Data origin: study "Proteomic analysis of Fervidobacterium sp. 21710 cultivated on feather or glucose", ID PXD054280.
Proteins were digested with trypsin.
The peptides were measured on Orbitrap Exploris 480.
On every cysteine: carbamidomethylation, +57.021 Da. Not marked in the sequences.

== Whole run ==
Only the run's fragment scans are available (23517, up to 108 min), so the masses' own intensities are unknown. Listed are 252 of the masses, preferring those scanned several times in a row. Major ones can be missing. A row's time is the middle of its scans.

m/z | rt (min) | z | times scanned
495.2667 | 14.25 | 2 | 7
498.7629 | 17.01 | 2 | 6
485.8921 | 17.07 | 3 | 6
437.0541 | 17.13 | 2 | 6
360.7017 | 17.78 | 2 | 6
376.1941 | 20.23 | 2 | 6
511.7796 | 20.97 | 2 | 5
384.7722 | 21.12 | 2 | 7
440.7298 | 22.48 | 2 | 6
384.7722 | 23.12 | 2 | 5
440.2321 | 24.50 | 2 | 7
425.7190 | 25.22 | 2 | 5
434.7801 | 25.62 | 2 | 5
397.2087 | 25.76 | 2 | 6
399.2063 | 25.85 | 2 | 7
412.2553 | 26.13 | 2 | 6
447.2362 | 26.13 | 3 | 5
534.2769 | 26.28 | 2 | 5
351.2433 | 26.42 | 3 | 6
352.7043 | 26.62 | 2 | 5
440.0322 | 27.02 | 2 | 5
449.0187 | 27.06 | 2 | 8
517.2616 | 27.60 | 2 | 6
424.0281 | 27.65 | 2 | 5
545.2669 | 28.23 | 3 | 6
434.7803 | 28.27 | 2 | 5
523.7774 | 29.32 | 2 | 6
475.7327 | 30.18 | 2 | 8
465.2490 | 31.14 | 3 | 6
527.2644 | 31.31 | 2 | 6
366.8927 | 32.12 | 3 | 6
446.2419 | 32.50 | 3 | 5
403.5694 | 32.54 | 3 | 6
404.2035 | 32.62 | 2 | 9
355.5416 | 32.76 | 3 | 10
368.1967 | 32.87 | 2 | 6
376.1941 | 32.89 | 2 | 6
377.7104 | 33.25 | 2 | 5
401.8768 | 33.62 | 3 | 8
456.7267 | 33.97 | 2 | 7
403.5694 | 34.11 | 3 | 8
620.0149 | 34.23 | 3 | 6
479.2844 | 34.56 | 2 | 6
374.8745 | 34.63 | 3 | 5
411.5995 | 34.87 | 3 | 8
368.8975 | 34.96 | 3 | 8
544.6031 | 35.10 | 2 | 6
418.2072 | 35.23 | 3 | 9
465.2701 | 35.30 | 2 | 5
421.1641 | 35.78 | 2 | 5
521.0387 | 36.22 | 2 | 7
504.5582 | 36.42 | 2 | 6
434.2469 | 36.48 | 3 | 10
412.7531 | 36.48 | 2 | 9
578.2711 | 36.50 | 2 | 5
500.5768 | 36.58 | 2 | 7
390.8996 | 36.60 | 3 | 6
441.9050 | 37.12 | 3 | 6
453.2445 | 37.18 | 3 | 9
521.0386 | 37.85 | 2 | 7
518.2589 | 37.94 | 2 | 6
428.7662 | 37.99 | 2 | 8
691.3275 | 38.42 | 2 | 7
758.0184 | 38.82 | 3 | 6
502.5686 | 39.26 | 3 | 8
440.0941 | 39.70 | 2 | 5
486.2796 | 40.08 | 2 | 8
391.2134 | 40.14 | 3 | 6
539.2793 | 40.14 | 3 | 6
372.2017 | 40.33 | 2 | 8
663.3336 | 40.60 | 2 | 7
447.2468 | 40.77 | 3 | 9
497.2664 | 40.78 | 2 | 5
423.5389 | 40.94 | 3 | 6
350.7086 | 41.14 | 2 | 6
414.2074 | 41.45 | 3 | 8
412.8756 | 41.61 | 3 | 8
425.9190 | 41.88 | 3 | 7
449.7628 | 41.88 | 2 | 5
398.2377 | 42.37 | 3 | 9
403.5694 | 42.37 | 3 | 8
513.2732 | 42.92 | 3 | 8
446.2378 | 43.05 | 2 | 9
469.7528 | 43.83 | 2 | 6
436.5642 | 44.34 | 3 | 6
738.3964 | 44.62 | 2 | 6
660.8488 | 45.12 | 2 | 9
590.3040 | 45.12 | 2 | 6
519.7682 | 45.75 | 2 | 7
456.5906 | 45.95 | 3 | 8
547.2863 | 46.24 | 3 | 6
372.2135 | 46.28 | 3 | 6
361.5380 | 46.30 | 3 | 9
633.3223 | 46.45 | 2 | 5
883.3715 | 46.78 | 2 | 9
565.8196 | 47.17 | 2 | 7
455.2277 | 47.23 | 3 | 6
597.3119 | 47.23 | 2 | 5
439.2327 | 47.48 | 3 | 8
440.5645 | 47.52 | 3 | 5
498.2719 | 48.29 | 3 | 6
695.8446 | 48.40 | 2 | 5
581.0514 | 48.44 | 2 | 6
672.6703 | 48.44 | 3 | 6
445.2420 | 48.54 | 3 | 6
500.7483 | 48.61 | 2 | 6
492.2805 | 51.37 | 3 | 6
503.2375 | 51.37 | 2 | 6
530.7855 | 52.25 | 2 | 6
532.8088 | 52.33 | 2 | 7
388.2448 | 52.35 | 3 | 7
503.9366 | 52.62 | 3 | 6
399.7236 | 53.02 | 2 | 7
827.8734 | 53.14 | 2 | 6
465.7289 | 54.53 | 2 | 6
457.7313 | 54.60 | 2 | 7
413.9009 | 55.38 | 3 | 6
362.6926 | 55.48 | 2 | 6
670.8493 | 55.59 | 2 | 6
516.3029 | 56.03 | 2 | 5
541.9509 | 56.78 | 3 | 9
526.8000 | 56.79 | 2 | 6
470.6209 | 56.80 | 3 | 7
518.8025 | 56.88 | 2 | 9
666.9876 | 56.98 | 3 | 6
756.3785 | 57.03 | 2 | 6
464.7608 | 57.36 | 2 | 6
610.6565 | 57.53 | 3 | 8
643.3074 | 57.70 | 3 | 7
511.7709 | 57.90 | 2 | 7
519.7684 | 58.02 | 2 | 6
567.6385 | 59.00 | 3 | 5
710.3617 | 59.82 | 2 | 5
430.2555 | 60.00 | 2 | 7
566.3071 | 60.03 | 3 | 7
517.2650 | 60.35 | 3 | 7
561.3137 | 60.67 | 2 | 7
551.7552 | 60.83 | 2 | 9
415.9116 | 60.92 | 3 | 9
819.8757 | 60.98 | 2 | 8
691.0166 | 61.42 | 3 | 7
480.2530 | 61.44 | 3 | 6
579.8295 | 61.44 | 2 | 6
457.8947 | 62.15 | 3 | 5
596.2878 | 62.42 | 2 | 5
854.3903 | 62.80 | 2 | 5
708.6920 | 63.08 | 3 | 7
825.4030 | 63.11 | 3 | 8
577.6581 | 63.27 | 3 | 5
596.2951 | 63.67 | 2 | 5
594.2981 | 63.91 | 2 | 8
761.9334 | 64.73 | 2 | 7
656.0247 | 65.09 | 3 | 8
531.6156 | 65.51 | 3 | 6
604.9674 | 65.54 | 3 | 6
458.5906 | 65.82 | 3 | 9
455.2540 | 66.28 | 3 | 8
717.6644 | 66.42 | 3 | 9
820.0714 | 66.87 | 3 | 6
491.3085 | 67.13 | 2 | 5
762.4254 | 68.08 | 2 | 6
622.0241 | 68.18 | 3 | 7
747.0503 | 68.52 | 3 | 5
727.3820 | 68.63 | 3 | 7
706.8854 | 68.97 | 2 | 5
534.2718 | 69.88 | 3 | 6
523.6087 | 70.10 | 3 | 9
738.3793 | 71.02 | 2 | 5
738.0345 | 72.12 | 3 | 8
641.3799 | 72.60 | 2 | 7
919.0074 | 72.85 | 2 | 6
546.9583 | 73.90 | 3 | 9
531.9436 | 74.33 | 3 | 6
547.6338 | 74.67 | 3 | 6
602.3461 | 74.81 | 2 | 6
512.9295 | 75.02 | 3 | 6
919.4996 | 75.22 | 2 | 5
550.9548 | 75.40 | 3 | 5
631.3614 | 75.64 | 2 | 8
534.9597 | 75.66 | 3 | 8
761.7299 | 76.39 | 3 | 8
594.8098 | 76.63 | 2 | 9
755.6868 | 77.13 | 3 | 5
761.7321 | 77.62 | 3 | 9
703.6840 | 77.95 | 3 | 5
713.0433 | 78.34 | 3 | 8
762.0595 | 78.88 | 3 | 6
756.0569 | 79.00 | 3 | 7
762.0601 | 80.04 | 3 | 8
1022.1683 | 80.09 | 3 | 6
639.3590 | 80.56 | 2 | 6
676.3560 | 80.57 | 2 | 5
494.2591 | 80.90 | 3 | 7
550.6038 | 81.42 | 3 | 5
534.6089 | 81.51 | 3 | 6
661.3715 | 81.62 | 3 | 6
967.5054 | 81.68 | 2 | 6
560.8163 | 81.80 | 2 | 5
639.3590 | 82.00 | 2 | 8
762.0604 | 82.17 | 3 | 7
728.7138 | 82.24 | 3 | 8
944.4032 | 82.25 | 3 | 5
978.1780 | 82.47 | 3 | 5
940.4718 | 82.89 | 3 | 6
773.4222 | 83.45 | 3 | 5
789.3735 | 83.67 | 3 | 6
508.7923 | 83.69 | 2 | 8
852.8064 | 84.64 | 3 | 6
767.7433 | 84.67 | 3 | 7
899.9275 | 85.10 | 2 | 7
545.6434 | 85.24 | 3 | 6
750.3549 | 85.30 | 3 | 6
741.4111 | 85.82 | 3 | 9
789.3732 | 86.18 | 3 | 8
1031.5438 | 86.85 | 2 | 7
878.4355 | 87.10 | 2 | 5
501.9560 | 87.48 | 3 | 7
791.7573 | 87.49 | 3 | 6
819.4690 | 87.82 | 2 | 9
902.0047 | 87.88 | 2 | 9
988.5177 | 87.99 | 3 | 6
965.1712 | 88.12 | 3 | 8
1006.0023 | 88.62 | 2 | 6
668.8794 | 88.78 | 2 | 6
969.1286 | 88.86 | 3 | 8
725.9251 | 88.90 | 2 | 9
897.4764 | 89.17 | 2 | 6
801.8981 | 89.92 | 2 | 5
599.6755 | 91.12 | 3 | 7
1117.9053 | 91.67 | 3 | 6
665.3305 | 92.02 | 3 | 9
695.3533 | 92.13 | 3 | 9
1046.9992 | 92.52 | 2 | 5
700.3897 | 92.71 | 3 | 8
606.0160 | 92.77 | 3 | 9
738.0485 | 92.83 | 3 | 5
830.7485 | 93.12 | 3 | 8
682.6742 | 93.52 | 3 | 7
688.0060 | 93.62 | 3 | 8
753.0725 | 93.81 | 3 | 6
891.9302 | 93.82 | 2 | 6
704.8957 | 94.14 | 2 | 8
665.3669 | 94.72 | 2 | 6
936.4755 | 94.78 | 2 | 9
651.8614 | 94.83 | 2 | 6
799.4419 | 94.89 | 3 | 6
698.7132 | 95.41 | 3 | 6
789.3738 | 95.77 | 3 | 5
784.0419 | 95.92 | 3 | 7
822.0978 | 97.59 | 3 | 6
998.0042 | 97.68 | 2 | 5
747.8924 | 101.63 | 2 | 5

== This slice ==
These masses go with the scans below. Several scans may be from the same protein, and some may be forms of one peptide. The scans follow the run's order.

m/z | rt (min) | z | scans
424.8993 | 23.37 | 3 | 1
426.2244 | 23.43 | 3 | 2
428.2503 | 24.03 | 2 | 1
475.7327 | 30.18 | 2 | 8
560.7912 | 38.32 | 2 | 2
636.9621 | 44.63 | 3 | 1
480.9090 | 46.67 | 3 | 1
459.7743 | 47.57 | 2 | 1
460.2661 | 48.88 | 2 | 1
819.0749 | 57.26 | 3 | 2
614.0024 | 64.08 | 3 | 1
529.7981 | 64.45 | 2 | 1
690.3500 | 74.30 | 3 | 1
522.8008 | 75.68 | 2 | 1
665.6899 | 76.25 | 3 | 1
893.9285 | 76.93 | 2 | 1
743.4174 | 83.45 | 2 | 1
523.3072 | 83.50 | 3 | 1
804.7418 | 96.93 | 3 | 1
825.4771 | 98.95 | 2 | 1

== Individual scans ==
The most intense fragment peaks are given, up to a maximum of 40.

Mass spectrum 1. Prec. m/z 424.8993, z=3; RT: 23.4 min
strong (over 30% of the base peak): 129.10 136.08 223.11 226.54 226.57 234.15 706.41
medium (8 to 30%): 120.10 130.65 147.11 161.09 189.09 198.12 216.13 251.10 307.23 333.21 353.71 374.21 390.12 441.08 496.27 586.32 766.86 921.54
Call: TSYSKPLYVSK 99%
From: Dipeptidase (pepV, A0A172T4T1, Fervidobacterium pennivorans)
Fragment ions: 129.10 = y1-H2O | 706.41 = y6 | 136.08 = imm(Y) | 223.11 = int(SY-CO) | 234.15 = y2 | 216.13 = y2-H2O | 161.09 = a2 | 189.09 = b2 | 147.11 = y1 | 921.54 = y8 | 333.21 = y3 | 496.27 = y4 | 251.10 = int(SY) | 353.71 = y6^2+ | 586.32 = y10^2+

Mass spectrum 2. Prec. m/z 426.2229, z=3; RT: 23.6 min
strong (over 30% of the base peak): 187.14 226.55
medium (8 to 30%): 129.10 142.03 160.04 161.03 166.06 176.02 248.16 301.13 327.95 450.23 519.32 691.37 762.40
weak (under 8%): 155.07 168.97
Call: TIYHAGDTGLTK 90%
From: UPF0173 metal-dependent hydrolase ENU12_02990 (ENU12_02990, A0A172T1U9, Fervidobacterium pennivorans)
Fragment ions: 187.14 = a2 | 762.40 = y8 | 129.10 = y1-H2O | 450.23 = y9^2+ | 519.32 = y5 | 248.16 = y2 | 691.37 = y7

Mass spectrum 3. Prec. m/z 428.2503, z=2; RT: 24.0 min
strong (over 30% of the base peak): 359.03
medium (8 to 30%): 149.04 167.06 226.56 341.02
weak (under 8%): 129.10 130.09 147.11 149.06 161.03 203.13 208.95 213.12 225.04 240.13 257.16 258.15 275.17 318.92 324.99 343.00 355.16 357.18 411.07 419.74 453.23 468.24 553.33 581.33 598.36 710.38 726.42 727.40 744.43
Call: no peptide assigned

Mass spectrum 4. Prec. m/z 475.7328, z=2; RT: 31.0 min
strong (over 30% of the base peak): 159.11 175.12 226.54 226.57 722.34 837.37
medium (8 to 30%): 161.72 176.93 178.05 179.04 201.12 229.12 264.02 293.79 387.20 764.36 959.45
Call: IDSFTPDR 98%
From: Glutamate--tRNA ligase (gltX, A0A172T1T1, Fervidobacterium pennivorans)
Fragment ions: 722.34 = y6 | 837.37 = y7 | 175.12 = y1 | 229.12 = b2 | 201.12 = a2 | 387.20 = y3

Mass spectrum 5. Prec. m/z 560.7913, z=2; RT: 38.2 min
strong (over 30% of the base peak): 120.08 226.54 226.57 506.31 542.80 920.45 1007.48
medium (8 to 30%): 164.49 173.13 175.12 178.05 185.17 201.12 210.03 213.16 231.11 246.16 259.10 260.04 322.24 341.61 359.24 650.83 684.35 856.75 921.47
Call: LSGNNEFLAR 99%
From: Succinate--CoA ligase (ENT78_03925, A0A7V4KCV9, Fervidobacterium pennivorans)
Fragment ions: 1007.48 = y9 | 920.45 = y8 | 506.31 = y4 | 120.08 = imm(F) | 173.13 = a2 | 359.24 = y3 | 201.12 = b2 | 175.12 = y1 | 259.10 = int(SGN) | 246.16 = y2

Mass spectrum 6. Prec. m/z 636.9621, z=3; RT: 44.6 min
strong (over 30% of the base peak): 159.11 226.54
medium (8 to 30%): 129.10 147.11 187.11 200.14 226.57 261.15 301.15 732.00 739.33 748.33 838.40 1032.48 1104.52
Call: SVNIDNYAGHVEYGEGGK 90%
From: Dipeptidase (pepV, A0A172T4T1, Fervidobacterium pennivorans)
Fragment ions: 159.11 = a2 | 187.11 = b2 | 748.33 = y14^2+ | 301.15 = b3 | 1032.48 = y10 | 739.33 = y7 | 147.11 = y1 | 129.10 = y1-H2O | 261.15 = y3 | 838.40 = y8

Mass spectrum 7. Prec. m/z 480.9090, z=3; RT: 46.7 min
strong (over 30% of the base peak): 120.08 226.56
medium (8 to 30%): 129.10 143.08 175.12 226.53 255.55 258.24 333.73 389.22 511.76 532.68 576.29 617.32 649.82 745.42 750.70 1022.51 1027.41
Call: AAFENYKLDVDR 99%
From: Protein GrpE (grpE, A0A7V4CLI5, Fervidobacterium pennivorans)
Fragment ions: 120.08 = imm(F) | 175.12 = y1 | 143.08 = b2 | 745.42 = y6 | 511.76 = y8^2+ | 389.22 = y3 | 649.82 = y10^2+ | 617.32 = y5 | 576.29 = b10^2+ | 1022.51 = y8

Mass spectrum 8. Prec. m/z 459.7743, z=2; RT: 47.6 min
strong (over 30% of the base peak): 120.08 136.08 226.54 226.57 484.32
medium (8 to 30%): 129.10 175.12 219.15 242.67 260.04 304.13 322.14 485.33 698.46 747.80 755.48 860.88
Call: YGTIPIVR 99%
From: Glycogen synthase (glgA, A0A172T2P6, Fervidobacterium pennivorans)
Fragment ions: 484.32 = y4 | 136.08 = imm(Y) | 755.48 = y7 | 698.46 = y6 | 322.14 = b3 | 175.12 = y1 | 304.13 = b3-H2O | 242.67 = y4^2+

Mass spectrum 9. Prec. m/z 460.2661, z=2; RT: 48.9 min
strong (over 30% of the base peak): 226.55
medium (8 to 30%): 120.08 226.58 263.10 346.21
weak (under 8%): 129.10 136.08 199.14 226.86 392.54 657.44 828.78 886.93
Call: FDVVLAQK 90%
From: Glycogen synthase (glgA, A0A172T2P6, Fervidobacterium pennivorans)
Fragment ions: 120.08 = imm(F) | 263.10 = b2 | 346.21 = y3 | 129.10 = y1-H2O | 657.44 = y6

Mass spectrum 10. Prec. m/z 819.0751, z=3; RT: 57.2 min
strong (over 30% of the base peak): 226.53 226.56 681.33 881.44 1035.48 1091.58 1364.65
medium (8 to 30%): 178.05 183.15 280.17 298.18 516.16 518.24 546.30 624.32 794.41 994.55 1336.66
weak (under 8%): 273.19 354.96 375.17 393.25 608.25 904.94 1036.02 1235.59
Call: IYREETQDISEPISIGGGTYAR 90%
From: Dipeptidase (pepV, A0A172T4T1, Fervidobacterium pennivorans)
Fragment ions: 881.44 = y9 | 681.33 = y7 | 1091.58 = y11 | 1035.48 = b8 | 1364.65 = b11 | 794.41 = y8 | 518.24 = b8^2+ | 994.55 = y10 | 298.18 = int(PIS) | 546.30 = y11^2+ | 624.32 = y6 | 1235.59 = b10

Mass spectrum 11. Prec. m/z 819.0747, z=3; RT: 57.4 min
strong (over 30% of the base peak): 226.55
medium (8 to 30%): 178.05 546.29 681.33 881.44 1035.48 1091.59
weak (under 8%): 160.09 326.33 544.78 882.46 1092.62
Same precursor as scan 10 and at about the same time. The peaks in common include scan 10's b8, y7, y9, y11 and y11^2+.
Call: IYREETQDISEPISIGGGTYAR 60%
From: Dipeptidase (pepV, A0A172T4T1, Fervidobacterium pennivorans), if the peptide is right
Fragment ions: 1091.59 = y11 | 881.44 = y9 | 1035.48 = b8 | 681.33 = y7 | 546.29 = y11^2+

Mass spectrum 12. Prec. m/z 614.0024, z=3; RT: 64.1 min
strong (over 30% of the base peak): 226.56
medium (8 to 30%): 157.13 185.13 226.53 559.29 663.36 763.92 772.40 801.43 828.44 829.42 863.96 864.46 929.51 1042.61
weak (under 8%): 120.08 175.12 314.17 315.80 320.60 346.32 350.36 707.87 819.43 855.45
Call: IAELENQLKEIQNAAR 99%
From: Protein GrpE (grpE, A0A7V4CLI5, Fervidobacterium pennivorans)
Fragment ions: 157.13 = a2 | 185.13 = b2 | 864.46 = y15^2+ M+1 | 863.96 = y15^2+ | 801.43 = y7 | 828.44 = y14^2+ | 1042.61 = y9 | 763.92 = y13^2+ | 929.51 = y8 | 559.29 = y5 | 314.17 = b3 | 855.45 = y15-NH3^2+ | 175.12 = y1 | 819.43 = y14-H2O^2+

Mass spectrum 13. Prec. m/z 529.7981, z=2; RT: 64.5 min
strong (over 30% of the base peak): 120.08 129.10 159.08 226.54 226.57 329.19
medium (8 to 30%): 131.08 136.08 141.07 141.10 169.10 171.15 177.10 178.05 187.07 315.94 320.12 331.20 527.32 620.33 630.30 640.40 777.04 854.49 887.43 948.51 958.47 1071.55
Call: GFDVLPVSPK 99%
From: CoA-binding protein (ENT78_02595, A0A7V4KC09, Fervidobacterium pennivorans)
Fragment ions: 120.08 = imm(F) | 129.10 = y1-H2O | 177.10 = a2 | 527.32 = y5 | 320.12 = b3 | 640.40 = y6 | 854.49 = y8 | 331.20 = y3

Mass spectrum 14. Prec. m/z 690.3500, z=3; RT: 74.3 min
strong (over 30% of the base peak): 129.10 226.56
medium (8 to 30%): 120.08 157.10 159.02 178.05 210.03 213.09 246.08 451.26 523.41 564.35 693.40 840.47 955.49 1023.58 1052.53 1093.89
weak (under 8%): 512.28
Call: GVVNFKEENPDFEIYIR 90%
From: Succinate--CoA ligase (ENT78_03925, A0A7V4KCV9, Fervidobacterium pennivorans)
Fragment ions: 129.10 = a2 | 840.47 = y6 | 693.40 = y5 | 1052.53 = y8 | 120.08 = imm(F) | 213.09 = int(PD) | 564.35 = y4 | 157.10 = b2 | 955.49 = y7 | 451.26 = y3

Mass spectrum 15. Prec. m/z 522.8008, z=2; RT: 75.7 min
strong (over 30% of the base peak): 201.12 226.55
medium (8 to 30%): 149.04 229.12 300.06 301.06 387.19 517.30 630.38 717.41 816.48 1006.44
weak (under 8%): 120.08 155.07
Call: DIVSLLQEK 99%
From: Acyl carrier protein (acpP, A0A7V4KDQ6, Fervidobacterium pennivorans)
Fragment ions: 201.12 = a2 | 229.12 = b2 | 816.48 = y7 | 717.41 = y6 | 387.19 = y3-NH3 | 517.30 = y4

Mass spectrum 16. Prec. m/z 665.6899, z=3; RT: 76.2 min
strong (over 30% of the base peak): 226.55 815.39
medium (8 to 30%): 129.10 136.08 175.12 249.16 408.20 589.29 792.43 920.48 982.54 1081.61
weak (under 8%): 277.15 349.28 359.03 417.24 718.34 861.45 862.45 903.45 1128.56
Call: IYAVLGHLDVVPEGDIER 60% or LYAVLGHLDVVPEGDIER 40%
From: Dipeptidase (pepV, A0A172T4T1, Fervidobacterium pennivorans)
Fragment ions (best match): 815.39 = y7 | 249.16 = a2 | 136.08 = imm(Y) | 408.20 = y7^2+ | 1081.61 = b10 | 982.54 = b9 | 589.29 = y5 | 175.12 = y1 | 277.15 = b2 | 417.24 = y3 | 718.34 = y6 | 1128.56 = y10

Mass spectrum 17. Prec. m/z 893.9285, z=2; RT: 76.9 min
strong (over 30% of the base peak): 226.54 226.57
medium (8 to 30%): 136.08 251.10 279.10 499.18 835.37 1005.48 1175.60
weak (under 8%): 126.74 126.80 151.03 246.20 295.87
Call: DYYGIGLGISGQDDVSK 90%
From: Dipeptidase (pepV, A0A172T4T1, Fervidobacterium pennivorans)
Fragment ions: 1175.60 = y12 | 1005.48 = y10 | 835.37 = y8 | 499.18 = b4 | 136.08 = imm(Y) | 279.10 = b2 | 251.10 = a2

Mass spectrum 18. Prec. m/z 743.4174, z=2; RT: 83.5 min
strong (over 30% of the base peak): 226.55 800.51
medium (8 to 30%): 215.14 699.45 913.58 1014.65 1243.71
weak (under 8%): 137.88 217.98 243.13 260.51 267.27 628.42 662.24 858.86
Call: LENDTITAIINIR 99%
From: Dipeptidase (pepV, A0A172T4T1, Fervidobacterium pennivorans)
Fragment ions: 800.51 = y7 | 215.14 = a2 | 913.58 = y8 | 699.45 = y6 | 1243.71 = y11 | 1014.65 = y9 | 628.42 = y5 | 243.13 = b2

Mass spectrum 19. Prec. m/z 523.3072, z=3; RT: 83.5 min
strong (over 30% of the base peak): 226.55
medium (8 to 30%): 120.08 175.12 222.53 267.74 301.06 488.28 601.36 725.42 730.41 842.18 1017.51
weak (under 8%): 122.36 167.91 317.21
Call: KPEAVSIIELALER 90%
From: Glutamate--tRNA ligase (gltX, A0A172T1T1, Fervidobacterium pennivorans)
Fragment ions: 725.42 = b7 | 601.36 = y5 | 488.28 = y4 | 175.12 = y1 | 730.41 = y6

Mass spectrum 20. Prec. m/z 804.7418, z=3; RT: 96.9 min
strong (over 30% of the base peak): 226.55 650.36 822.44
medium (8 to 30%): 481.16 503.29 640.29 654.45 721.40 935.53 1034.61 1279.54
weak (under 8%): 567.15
Call: WEEYKLDDAEVVITAFGTVAR 90%
From: 2-ketoisovalerate ferredoxin oxidoreductase (vorB, A0A172T325, Fervidobacterium pennivorans)
Fragment ions: 822.44 = y8 | 650.36 = y6 | 935.53 = y9 | 1279.54 = b10 | 721.40 = y7 | 503.29 = y5 | 1034.61 = y10 | 640.29 = b10^2+

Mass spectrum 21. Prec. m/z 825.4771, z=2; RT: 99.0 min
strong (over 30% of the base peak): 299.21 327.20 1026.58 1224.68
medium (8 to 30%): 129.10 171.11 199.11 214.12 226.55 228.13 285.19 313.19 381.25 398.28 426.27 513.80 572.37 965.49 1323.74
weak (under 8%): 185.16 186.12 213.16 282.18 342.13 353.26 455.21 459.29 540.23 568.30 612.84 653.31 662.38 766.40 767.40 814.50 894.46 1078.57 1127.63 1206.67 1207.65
Call: LGGVVPTPDEILQALK 99%
From: 2-ketoisovalerate ferredoxin oxidoreductase (vorB, A0A172T325, Fervidobacterium pennivorans)
Fragment ions: 1224.68 = y11 | 299.21 = a4 | 327.20 = b4 | 1026.58 = y9 | 313.19 = int(LQA) | 228.13 = b3 | 214.12 = int(GGV) | 398.28 = a5 | 129.10 = y1-H2O | 965.49 = b10 | 171.11 = b2 | 513.80 = y9^2+ | 426.27 = b5 | 572.37 = y5 | 199.11 = int(PT) | 1323.74 = y12 | 653.31 = int(PTPDEI) | 1127.63 = y10 | 1206.67 = y11-H2O | 1078.57 = b11 | 612.84 = y11^2+ | 455.21 = int(PDEI) | 814.50 = y7 | 459.29 = y4 | 1207.65 = y11-NH3 | 568.30 = int(PDEIL) | 540.23 = int(PTPDE) | 662.38 = y12^2+ | 342.13 = int(PDE)

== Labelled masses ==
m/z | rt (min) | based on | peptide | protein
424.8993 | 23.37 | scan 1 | TSYSKPLYVSK | pepV
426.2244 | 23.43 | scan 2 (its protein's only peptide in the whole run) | TIYHAGDTGLTK | UPF0173 metal-dependent hydrolase ENU12_02990 (A0A172T1U9) (rests on one peptide)
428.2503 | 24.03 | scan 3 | no label | -
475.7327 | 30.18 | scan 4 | IDSFTPDR | gltX
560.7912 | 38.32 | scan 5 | LSGNNEFLAR | Succinate--CoA ligase (A0A7V4KCV9)
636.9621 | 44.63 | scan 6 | SVNIDNYAGHVEYGEGGK | pepV
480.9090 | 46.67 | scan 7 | AAFENYKLDVDR | grpE
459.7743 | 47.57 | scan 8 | YGTIPIVR | glgA
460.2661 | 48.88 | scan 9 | FDVVLAQK | glgA
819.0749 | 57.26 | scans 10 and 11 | IYREETQDISEPISIGGGTYAR | pepV
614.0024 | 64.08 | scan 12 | IAELENQLKEIQNAAR | grpE
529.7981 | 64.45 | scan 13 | GFDVLPVSPK | CoA-binding protein (A0A7V4KC09)
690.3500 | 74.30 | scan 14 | GVVNFKEENPDFEIYIR | Succinate--CoA ligase (A0A7V4KCV9)
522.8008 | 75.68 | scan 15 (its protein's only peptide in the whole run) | DIVSLLQEK | acpP (rests on one peptide)
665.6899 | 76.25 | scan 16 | IYAVLGHLDVVPEGDIER (I or L uncertain) | pepV
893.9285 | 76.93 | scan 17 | DYYGIGLGISGQDDVSK | pepV
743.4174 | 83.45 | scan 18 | LENDTITAIINIR | pepV
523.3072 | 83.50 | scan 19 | KPEAVSIIELALER | gltX
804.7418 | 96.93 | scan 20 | WEEYKLDDAEVVITAFGTVAR | vorB
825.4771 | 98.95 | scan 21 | LGGVVPTPDEILQALK | vorB

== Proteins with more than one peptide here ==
- Scans 1, 6, 10, 16, 17 and 18: 6 peptides of Dipeptidase (pepV, A0A172T4T1, Fervidobacterium pennivorans). These scans cover residues 64-99, 308-324, 335-347, 373-383 and 394-415 of its 463 residues. Scan 11 may belong here too.
- Scans 4 and 19: 2 peptides of Glutamate--tRNA ligase (gltX, A0A172T1T1, Fervidobacterium pennivorans). These scans cover residues 273-280 and 369-382 of its 464 residues.
- Scans 5 and 14: 2 peptides of Succinate--CoA ligase (ENT78_03925, A0A7V4KCV9, Fervidobacterium pennivorans). These scans cover residues 293-319 of its 355 residues.
- Scans 7 and 12: 2 peptides of Protein GrpE (grpE, A0A7V4CLI5, Fervidobacterium pennivorans). These scans cover residues 52-67 and 71-82 of its 212 residues.
- Scans 8 and 9: 2 peptides of Glycogen synthase (glgA, A0A172T2P6, Fervidobacterium pennivorans). These scans cover residues 361-368 and 395-402 of its 484 residues.
- Scans 20 and 21: 2 peptides of 2-ketoisovalerate ferredoxin oxidoreductase (vorB, A0A172T325, Fervidobacterium pennivorans). These scans cover residues 241-261 and 333-348 of its 353 residues.